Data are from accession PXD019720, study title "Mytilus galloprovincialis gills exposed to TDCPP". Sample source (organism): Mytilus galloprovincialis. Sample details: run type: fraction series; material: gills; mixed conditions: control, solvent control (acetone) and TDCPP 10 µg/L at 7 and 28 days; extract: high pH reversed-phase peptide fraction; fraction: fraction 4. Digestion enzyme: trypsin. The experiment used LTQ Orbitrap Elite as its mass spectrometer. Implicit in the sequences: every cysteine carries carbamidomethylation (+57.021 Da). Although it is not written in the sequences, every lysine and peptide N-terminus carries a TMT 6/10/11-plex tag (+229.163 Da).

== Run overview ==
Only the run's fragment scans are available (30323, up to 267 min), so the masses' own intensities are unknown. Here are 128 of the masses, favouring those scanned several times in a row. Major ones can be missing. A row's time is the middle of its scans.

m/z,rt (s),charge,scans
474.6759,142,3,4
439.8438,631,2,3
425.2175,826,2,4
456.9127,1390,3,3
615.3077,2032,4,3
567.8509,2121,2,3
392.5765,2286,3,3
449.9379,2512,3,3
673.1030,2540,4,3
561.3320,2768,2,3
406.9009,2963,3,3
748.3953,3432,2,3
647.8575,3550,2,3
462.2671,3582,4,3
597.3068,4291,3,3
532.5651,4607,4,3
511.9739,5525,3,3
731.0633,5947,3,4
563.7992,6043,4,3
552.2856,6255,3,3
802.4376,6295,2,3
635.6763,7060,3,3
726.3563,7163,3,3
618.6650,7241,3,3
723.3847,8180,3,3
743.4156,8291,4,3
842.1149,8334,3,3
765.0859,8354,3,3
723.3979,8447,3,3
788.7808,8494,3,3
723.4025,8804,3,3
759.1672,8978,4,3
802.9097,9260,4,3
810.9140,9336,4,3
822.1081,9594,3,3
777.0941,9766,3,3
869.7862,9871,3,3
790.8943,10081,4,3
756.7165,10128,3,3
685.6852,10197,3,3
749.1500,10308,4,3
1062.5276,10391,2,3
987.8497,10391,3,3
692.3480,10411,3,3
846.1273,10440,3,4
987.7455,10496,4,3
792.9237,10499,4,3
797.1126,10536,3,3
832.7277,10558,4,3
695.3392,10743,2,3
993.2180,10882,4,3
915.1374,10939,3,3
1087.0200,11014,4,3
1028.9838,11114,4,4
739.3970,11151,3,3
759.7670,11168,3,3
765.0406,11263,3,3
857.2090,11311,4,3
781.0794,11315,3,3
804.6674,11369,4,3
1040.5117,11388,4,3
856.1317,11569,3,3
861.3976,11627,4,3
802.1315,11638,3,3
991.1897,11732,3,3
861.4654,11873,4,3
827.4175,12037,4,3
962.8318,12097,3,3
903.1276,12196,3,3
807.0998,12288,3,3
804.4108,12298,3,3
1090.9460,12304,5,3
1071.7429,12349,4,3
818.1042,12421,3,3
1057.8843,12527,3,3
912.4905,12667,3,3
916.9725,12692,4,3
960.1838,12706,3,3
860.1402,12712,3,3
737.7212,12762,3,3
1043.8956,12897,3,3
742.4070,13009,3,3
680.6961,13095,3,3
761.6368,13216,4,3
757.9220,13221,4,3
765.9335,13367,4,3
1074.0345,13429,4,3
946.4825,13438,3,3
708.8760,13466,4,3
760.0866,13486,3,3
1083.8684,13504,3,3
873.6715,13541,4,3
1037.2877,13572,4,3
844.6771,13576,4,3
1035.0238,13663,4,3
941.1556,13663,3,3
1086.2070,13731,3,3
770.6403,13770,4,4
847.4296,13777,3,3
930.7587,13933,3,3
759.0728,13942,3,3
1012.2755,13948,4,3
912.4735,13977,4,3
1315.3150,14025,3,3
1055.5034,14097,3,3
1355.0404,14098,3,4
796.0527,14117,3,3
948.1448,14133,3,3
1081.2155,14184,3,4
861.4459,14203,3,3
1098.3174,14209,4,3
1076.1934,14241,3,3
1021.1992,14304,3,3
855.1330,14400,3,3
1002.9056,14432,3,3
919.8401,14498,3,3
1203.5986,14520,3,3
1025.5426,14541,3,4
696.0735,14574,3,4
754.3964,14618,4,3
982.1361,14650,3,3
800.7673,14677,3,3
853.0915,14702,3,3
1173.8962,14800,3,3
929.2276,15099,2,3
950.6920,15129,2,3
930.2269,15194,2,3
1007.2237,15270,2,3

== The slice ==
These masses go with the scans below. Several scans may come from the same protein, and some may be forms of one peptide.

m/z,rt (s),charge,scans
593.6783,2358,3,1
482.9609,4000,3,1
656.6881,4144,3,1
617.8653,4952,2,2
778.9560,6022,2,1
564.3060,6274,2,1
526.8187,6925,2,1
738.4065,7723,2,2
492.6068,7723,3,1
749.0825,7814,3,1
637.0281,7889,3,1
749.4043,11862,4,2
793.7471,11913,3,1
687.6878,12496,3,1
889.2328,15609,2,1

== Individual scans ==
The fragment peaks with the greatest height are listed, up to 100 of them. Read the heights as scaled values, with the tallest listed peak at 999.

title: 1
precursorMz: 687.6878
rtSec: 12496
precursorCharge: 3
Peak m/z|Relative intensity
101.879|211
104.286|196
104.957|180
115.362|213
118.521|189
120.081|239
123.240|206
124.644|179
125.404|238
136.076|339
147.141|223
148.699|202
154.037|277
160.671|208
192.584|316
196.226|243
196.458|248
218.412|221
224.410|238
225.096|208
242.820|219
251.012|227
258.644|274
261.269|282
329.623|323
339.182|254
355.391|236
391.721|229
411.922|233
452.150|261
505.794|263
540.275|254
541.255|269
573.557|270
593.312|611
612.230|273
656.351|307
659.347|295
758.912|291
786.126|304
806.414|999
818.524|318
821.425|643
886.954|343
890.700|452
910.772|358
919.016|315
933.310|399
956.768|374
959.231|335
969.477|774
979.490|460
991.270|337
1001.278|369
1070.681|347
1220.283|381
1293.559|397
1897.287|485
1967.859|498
Proposed peptide: ESFLDSALYFEQGLGR (90%)
Interpreted peaks: 120.081 is F immonium, 136.076 is Y immonium, 593.312 is b3, 659.347 is y6, 806.414 is y7, 821.425 is b5, 969.477 is y8, 979.490 is b7

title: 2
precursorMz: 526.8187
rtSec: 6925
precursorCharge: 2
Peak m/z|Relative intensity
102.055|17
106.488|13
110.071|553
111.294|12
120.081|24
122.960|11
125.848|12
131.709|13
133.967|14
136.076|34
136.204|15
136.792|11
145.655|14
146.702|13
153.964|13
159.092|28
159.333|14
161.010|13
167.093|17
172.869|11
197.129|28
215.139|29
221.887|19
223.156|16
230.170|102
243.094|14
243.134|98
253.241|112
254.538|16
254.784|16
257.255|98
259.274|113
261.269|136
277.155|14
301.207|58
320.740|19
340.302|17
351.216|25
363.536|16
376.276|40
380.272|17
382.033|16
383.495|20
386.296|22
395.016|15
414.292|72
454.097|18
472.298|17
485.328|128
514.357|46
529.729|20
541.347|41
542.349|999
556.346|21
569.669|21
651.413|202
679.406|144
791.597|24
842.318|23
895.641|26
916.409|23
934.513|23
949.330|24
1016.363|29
Proposed peptide: unidentified

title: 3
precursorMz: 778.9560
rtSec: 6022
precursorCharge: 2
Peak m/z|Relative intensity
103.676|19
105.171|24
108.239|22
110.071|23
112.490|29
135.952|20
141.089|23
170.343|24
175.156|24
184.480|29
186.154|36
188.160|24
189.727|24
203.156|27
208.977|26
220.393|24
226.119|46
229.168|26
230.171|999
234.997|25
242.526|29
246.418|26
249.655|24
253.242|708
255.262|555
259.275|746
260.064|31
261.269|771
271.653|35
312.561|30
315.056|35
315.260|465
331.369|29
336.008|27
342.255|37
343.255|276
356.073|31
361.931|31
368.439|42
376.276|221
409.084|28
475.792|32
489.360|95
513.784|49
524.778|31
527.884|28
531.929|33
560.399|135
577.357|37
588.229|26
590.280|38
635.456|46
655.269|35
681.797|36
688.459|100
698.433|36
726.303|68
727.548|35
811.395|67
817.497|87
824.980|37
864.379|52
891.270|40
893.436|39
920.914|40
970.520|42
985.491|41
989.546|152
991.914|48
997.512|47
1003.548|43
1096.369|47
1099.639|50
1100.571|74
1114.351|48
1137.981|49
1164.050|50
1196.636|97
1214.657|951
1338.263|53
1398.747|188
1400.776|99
Proposed peptide: IPQGDEQALK (99%)
Interpreted peaks: 230.171 is intact tag, 315.260 is a1, 343.255 is b1, 376.276 is y1, 489.360 is y2, 560.399 is y3, 655.269 is int PQGDEQ, 688.459 is y4, 817.497 is y5, 989.546 is y7, 997.512 is b7, 1100.571 is y8-17, 1196.636 is y9-18, 1214.657 is y9

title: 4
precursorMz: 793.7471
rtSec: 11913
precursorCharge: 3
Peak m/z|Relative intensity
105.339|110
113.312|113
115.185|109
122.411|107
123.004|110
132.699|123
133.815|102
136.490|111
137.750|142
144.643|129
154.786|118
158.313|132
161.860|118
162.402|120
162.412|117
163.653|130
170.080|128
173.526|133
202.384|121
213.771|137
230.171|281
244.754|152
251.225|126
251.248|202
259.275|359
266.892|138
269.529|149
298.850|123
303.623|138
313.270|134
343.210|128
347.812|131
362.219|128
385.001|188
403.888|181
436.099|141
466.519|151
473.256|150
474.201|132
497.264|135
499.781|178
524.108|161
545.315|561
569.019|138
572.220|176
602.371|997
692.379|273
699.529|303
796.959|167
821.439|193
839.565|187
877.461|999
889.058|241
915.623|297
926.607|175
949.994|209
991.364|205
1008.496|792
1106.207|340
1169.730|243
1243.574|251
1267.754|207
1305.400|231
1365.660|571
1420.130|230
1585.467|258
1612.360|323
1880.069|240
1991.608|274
Proposed peptide: SLDFQGMLEDLNNAPEK (90%)
Interpreted peaks: 230.171 is intact tag, 545.315 is b3, 602.371 is y3, 692.379 is b4, 877.461 is b6, 1008.496 is b7, 1365.660 is b10

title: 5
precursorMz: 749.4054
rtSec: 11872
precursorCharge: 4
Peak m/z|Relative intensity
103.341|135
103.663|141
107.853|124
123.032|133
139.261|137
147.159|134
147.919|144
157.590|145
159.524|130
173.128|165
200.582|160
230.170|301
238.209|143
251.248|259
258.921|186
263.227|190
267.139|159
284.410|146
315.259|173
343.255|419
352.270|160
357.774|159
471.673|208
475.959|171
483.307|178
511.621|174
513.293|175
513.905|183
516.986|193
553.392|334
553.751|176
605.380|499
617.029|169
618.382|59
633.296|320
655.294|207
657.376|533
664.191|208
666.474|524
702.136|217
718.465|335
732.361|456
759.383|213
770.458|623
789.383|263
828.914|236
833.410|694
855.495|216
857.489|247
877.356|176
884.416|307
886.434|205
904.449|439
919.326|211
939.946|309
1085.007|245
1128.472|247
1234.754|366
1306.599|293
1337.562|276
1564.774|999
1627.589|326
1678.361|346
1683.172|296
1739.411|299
Proposed peptide: LPLLIEDAVRPETDDALATVNQDTR (90%)
Interpreted peaks: 230.170 is intact tag, 315.259 is a1, 343.255 is b1, 553.392 is b3, 633.296 is y5, 666.474 is b4, 732.361 is y6, 833.410 is y7, 886.434 is y8-18, 904.449 is y8

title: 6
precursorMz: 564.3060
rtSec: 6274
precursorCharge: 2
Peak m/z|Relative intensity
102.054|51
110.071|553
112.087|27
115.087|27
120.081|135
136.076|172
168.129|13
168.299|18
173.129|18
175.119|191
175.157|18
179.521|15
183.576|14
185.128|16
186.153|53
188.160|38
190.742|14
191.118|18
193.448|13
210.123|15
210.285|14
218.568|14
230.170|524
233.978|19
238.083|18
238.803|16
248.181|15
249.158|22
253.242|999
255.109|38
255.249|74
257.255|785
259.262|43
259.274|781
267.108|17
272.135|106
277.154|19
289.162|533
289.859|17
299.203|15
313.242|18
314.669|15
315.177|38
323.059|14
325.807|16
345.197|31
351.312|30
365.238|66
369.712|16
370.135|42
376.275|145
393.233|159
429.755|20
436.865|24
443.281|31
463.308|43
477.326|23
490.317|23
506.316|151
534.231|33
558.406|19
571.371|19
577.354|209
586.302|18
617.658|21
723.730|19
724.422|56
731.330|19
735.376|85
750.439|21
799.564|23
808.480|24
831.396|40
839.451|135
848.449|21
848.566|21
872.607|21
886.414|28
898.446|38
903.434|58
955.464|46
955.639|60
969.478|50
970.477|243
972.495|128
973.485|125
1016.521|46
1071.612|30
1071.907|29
Proposed peptide: YLAFDNR (75%); alternatively none of these (25%)
Interpreted peaks: 112.087 is R-17 immonium, 120.081 is F immonium, 136.076 is Y immonium, 175.119 is y1, 230.170 is intact tag, 272.135 is y2-17, 289.162 is y2, 365.238 is a1, 393.233 is b1, 506.316 is b2, 534.231 is y4-17, 577.354 is b3, 724.422 is b4, 735.376 is y6, 839.451 is b5

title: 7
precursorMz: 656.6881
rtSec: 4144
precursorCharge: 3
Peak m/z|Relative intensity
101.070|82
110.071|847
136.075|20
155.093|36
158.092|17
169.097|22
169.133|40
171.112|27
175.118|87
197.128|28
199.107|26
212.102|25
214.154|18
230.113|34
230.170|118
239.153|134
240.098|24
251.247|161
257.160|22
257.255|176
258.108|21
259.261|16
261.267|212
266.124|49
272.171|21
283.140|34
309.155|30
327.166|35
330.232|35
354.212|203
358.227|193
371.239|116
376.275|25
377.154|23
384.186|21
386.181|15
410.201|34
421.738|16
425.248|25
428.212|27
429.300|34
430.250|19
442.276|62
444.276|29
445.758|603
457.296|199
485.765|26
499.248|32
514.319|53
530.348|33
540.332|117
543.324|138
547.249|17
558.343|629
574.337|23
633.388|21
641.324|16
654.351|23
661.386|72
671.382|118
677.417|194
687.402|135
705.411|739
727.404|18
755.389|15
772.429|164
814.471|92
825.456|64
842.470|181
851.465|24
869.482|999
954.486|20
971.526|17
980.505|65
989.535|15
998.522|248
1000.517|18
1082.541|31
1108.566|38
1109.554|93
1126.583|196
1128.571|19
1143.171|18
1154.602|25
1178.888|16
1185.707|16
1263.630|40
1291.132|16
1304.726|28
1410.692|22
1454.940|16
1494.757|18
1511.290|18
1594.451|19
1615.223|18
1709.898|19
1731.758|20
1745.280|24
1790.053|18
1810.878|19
Proposed peptide: QVTFHQEPTQTAPVR (99%)
Interpreted peaks: 101.070 is Q immonium, 110.071 is H immonium, 158.092 is y1-17, 169.097 is int AP, 169.133 is int PV-28, 171.112 is int PT-28, 175.118 is y1, 197.128 is int PV, 199.107 is int PT, 212.102 is int TQ-18, 230.113 is int TQ, 230.170 is intact tag, 240.098 is int QE-18, 257.160 is y2-17, 258.108 is int QE, 266.124 is int HQ, 309.155 is int PTQ-18, 327.166 is int PTQ, 330.232 is a1, 354.212 is y3-17, 358.227 is b1, 371.239 is y3, 386.181 is int TFH, 421.738 is b5^2, 425.248 is y4-17, 428.212 is int PTQT, 429.300 is a2, 442.276 is y4, 457.296 is b2, 485.765 is b6^2, 499.248 is int PTQTA, 530.348 is a3, 540.332 is b3-18, 543.324 is y5, 558.343 is b3, 654.351 is y6-17, 671.382 is y6, 677.417 is a4, 687.402 is b4-18, 705.411 is b4, 772.429 is y7, 814.471 is a5, 842.470 is b5, 851.465 is y8-18, 869.482 is y8, 980.505 is y9-18, 998.522 is y9, 1082.541 is b7-17, 1108.566 is y10-18, 1109.554 is y10-17, 1126.583 is y10, 1263.630 is y11

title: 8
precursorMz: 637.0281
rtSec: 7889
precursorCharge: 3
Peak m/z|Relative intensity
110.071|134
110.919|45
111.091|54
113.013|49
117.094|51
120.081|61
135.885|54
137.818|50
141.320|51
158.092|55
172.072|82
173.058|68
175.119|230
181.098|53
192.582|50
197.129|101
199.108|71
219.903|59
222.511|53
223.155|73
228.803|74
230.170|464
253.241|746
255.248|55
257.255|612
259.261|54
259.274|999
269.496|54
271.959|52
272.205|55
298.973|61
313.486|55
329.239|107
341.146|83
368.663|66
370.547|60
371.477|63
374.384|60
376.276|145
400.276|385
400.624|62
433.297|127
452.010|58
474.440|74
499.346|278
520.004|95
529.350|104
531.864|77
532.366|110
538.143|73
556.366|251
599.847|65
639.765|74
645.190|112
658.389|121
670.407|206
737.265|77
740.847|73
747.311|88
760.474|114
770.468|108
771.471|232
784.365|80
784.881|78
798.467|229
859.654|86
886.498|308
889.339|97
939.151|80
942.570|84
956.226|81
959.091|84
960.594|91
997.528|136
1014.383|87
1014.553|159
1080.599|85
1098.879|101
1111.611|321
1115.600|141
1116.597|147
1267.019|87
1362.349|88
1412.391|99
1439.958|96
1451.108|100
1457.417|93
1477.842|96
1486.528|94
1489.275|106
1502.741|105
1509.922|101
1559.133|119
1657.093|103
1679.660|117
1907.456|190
Proposed peptide: VAVGNQPQDIEIQIR (99%)
Interpreted peaks: 158.092 is y1-17, 175.119 is y1, 230.170 is intact tag, 329.239 is b1, 341.146 is int PQD, 400.276 is b2, 499.346 is b3, 529.350 is y4, 556.366 is b4, 658.389 is y5, 670.407 is b5, 770.468 is a6, 771.471 is y6, 798.467 is b6, 886.498 is y7, 997.528 is y8-17, 1014.553 is y8, 1111.611 is y9

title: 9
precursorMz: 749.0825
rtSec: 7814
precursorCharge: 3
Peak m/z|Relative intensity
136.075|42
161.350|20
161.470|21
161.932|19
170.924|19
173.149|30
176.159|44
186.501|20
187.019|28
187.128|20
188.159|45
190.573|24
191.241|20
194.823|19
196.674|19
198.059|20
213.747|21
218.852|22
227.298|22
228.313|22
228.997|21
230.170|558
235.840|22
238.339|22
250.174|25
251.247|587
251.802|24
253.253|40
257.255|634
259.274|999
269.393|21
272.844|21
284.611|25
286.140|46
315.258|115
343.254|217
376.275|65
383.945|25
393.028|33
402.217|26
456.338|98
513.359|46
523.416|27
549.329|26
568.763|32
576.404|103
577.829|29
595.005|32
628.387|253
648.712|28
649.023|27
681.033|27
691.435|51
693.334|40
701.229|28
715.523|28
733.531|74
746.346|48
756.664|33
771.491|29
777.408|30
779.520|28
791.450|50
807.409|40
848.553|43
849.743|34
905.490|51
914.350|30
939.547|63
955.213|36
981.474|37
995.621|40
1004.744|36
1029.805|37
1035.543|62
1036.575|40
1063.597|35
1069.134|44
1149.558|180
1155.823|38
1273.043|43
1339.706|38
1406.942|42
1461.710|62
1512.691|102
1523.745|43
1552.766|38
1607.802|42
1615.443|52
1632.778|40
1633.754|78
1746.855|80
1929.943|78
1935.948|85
Proposed peptide: LIGDYNEDTFDKK (99%)
Interpreted peaks: 136.075 is Y immonium, 230.170 is intact tag, 286.140 is int IGD, 315.258 is a1, 343.254 is b1, 376.275 is y1, 456.338 is b2, 513.359 is b3, 628.387 is b4, 715.523 is y2-18, 733.531 is y2, 791.450 is b5, 848.553 is y3, 905.490 is b6, 995.621 is y4, 1149.558 is b8, 1512.691 is b11

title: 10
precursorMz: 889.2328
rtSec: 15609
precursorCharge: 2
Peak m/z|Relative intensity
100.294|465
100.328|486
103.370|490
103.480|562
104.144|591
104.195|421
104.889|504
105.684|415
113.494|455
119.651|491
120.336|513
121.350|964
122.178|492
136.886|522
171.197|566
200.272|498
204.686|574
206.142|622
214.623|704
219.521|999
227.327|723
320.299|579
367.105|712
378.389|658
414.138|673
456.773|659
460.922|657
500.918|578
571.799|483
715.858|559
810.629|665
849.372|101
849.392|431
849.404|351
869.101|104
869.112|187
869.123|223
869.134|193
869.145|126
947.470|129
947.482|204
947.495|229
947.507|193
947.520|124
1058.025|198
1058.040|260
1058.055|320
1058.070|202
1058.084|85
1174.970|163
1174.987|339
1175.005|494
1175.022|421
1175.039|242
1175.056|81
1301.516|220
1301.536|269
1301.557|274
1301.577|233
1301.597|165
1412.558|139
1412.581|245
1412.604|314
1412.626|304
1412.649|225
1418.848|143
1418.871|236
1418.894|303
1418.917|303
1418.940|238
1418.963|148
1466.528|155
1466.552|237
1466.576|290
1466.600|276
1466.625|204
Proposed peptide: no confident match

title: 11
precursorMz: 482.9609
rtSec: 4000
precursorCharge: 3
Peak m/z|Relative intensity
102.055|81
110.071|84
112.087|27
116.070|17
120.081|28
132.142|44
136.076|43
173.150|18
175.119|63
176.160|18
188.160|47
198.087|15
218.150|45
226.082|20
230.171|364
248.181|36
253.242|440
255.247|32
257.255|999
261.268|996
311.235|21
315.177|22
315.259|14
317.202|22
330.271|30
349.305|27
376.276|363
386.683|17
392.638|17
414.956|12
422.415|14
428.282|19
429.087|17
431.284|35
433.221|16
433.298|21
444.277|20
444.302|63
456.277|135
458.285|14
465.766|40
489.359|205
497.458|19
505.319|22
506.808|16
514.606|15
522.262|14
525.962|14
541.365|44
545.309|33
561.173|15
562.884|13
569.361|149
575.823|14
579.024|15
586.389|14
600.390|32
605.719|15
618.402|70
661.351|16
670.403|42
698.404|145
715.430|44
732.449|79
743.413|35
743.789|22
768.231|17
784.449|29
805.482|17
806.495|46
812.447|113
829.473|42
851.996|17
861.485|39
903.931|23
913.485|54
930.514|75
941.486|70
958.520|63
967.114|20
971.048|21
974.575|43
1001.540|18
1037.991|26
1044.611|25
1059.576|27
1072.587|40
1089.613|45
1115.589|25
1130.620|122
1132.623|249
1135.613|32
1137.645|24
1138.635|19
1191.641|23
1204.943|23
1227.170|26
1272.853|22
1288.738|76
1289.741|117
Proposed peptide: SRLENELK (99%)
Interpreted peaks: 102.055 is E immonium, 112.087 is R-17 immonium, 230.171 is intact tag, 317.202 is b1, 376.276 is y1, 456.277 is b2-17, 489.359 is y2, 569.361 is b3-17, 586.389 is b3, 600.390 is y3-18, 618.402 is y3, 698.404 is b4-17, 715.430 is b4, 732.449 is y4, 812.447 is b5-17, 829.473 is b5, 861.485 is y5, 941.486 is b6-17, 958.520 is b6, 974.575 is y6

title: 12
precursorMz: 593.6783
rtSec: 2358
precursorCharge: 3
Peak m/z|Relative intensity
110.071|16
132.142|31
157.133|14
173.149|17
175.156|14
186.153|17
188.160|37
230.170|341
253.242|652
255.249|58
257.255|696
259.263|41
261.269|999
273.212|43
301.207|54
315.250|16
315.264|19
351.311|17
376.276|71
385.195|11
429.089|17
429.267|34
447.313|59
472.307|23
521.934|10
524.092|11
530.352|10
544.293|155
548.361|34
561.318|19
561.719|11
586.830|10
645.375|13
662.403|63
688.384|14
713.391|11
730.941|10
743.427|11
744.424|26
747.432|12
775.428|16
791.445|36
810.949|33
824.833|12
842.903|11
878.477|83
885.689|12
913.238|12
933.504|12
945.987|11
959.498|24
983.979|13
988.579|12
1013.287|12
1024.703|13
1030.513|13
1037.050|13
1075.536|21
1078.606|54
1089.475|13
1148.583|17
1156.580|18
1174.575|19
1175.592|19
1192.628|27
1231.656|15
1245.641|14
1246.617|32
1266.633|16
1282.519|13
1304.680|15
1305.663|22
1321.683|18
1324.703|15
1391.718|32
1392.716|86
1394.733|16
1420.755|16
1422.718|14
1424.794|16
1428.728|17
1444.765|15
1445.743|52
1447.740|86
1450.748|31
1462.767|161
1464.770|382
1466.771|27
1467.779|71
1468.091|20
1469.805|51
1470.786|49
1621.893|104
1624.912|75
Proposed peptide: AQDKSENTAK (90%)
Interpreted peaks: 230.170 is intact tag, 273.212 is a1, 301.207 is b1, 376.276 is y1, 429.267 is b2, 447.313 is y2, 530.352 is y3-18, 544.293 is b3, 548.361 is y3, 645.375 is y4-17, 662.403 is y4, 791.445 is y5, 878.477 is y6, 988.579 is b5, 1231.656 is b7

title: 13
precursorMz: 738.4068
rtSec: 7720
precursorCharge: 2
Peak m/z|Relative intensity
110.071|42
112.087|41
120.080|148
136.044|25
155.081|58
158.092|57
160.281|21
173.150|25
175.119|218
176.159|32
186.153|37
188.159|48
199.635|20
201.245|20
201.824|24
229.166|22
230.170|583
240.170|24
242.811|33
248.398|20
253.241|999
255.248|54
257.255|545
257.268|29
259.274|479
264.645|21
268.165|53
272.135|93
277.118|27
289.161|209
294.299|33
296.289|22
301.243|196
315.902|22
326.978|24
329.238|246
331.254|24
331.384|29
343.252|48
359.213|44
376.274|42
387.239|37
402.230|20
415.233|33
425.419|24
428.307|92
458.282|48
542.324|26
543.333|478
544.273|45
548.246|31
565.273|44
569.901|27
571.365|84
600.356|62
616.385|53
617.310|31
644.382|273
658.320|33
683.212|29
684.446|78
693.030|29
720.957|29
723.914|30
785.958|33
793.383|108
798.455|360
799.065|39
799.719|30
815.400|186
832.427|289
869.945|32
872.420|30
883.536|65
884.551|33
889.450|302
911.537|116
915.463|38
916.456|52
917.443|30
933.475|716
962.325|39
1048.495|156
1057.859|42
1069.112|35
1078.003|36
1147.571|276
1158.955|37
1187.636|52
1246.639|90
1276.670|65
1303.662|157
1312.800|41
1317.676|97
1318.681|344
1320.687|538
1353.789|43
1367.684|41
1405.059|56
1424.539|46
Proposed peptide: VVDTPGLFENR (99%)
Interpreted peaks: 112.087 is R-17 immonium, 120.080 is F immonium, 158.092 is y1-17, 175.119 is y1, 230.170 is intact tag, 268.165 is int PGL, 272.135 is y2-17, 289.161 is y2, 301.243 is a1, 329.238 is b1, 415.233 is int PGLF, 428.307 is b2, 543.333 is b3, 544.273 is int PGLFE, 548.246 is y4-17, 565.273 is y4, 616.385 is a4, 644.382 is b4, 658.320 is int PGLFEN, 798.455 is b6, 815.400 is y7-17, 832.427 is y7, 883.536 is a7, 911.537 is b7, 915.463 is y8-18, 916.456 is y8-17, 933.475 is y8, 1048.495 is y9, 1147.571 is y10

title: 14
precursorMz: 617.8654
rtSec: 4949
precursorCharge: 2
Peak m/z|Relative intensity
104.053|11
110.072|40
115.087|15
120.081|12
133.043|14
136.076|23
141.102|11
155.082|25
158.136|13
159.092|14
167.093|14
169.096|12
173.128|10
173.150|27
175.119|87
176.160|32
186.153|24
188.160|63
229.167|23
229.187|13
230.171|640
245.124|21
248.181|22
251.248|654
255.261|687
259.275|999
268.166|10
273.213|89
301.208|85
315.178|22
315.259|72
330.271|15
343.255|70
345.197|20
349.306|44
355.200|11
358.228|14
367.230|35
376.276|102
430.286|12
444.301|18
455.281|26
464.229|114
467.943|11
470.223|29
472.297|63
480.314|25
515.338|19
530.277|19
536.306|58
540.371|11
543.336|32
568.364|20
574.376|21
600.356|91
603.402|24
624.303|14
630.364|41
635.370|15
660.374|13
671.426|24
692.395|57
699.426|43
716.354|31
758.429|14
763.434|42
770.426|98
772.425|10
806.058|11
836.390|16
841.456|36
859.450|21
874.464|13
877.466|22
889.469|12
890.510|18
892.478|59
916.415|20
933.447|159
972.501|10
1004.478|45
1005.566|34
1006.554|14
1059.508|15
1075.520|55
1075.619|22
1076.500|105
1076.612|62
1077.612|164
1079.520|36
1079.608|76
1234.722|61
Proposed peptide: IEAGVCK (90%)
Interpreted peaks: 133.043 is C(cam) immonium, 230.171 is intact tag, 315.259 is a1, 343.255 is b1, 376.276 is y1, 444.301 is a2, 472.297 is b2, 515.338 is a3, 536.306 is y2, 543.336 is b3, 600.356 is b4, 635.370 is y3, 671.426 is a5, 692.395 is y4, 699.426 is b5, 763.434 is y5, 859.450 is b6, 874.464 is y6-18, 892.478 is y6, 1234.722 is parent

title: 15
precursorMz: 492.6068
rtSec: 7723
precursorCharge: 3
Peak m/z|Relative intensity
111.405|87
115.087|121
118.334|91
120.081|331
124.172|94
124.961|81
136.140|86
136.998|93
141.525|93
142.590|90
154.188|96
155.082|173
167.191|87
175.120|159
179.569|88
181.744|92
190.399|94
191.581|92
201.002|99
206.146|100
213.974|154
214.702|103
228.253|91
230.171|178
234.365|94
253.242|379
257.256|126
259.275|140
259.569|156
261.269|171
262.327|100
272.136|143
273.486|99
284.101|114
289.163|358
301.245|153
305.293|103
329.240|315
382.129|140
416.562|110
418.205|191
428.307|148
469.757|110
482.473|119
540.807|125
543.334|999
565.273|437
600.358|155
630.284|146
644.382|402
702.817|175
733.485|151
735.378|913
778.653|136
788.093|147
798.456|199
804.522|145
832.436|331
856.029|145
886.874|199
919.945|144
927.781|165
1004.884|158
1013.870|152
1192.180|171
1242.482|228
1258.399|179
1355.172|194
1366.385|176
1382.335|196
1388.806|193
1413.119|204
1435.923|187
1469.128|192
The same neutral mass as scan 13, at another charge and at about the same time. The peaks in common include scan 13's b2, b3, b4, b6, y1, y2, y4 and y7.
Proposed peptide: VVDTPGLFENR (99%)
Interpreted peaks: 120.081 is F immonium, 175.120 is y1, 230.171 is intact tag, 272.136 is y2-17, 289.163 is y2, 301.245 is a1, 329.240 is b1, 418.205 is y3, 428.307 is b2, 543.334 is b3, 565.273 is y4, 644.382 is b4, 735.378 is y6, 798.456 is b6, 832.436 is y7

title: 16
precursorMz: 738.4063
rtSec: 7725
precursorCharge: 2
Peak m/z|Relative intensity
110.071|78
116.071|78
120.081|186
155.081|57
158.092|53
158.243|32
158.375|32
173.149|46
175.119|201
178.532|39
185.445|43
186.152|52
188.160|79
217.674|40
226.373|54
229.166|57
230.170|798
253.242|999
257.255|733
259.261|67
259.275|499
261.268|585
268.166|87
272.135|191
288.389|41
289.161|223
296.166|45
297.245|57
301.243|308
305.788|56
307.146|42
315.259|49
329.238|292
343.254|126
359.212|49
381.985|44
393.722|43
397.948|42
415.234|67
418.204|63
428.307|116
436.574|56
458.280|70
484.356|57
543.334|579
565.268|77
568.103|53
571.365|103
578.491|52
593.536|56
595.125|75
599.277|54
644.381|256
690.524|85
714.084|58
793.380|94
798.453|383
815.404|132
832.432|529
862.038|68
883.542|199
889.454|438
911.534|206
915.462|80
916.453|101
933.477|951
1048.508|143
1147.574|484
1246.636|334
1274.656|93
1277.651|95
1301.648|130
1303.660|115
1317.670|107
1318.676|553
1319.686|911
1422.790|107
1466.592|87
Same neutral mass as scan 15, at another charge and at about the same time. Shared peaks include that scan's b3, b4, b6, y1, y2, y3, y4 and y7.
Proposed peptide: VVDTPGLFENR (99%)
Interpreted peaks: 120.081 is F immonium, 158.092 is y1-17, 175.119 is y1, 230.170 is intact tag, 268.166 is int PGL, 272.135 is y2-17, 289.161 is y2, 301.243 is a1, 329.238 is b1, 415.234 is int PGLF, 418.204 is y3, 428.307 is b2, 543.334 is b3, 565.268 is y4, 644.381 is b4, 798.453 is b6, 815.404 is y7-17, 832.432 is y7, 883.542 is a7, 911.534 is b7, 915.462 is y8-18, 916.453 is y8-17, 933.477 is y8, 1048.508 is y9, 1147.574 is y10

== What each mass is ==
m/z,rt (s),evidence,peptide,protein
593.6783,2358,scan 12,AQDKSENTAK,dynamin GTPase (A0A8B6FL00)
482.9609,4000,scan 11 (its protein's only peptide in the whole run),SRLENELK,GRIP and coiled-coil domain-containing protein 2 (A0A8B6FS11) (rests on one peptide)
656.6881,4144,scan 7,QVTFHQEPTQTAPVR,Domain of unknown function with conserved HDNR motif domain-containing protein (A0A8B6DWI9)
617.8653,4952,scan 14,IEAGVCK,"Aspartate--tRNA ligase, cytoplasmic (A0A8B6CBE7)"
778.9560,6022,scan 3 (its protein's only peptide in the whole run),IPQGDEQALK,Cathepsin L (A0A8B6EK66) (rests on one peptide)
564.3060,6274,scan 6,YLAFDNR (uncertain),"AIG1-type G domain-containing protein (A0A8B6GWW9), if the peptide is right"
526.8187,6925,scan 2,no label,-
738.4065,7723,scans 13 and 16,VVDTPGLFENR,AIG1-type G domain-containing protein (A0A8B6GWW9)
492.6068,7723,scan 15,VVDTPGLFENR,AIG1-type G domain-containing protein (A0A8B6GWW9)
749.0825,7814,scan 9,LIGDYNEDTFDKK,aspartate transaminase (A0A8B6GLQ5)
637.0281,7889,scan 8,VAVGNQPQDIEIQIR,dynamin GTPase (A0A8B6FL00)
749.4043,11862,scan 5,LPLLIEDAVRPETDDALATVNQDTR,"Aspartate--tRNA ligase, cytoplasmic (A0A8B6CBE7)"
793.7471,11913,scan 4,SLDFQGMLEDLNNAPEK,aspartate transaminase (A0A8B6GLQ5)
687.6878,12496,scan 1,ESFLDSALYFEQGLGR,Domain of unknown function with conserved HDNR motif domain-containing protein (A0A8B6DWI9)
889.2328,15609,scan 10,no label,-

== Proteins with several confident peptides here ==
- Scans 1 and 7: 2 peptides of Domain of unknown function with conserved HDNR motif domain-containing protein (MGAL_10B056787, A0A8B6DWI9). These scans cover residues 64-79 and 237-251 of its 277 residues.
- Scans 4 and 9: 2 peptides of aspartate transaminase (MGAL_10B042773, A0A8B6GLQ5). These scans cover residues 19-31 and 161-177 of its 408 residues.
- Scans 5 and 14: 2 peptides of Aspartate--tRNA ligase, cytoplasmic (MGAL_10B051379, A0A8B6CBE7). These scans cover residues 52-76 and 95-101 of its 398 residues.
- Scans 8 and 12: 2 peptides of dynamin GTPase (MGAL_10B034037, A0A8B6FL00). These scans cover residues 144-158 and 500-509 of its 927 residues.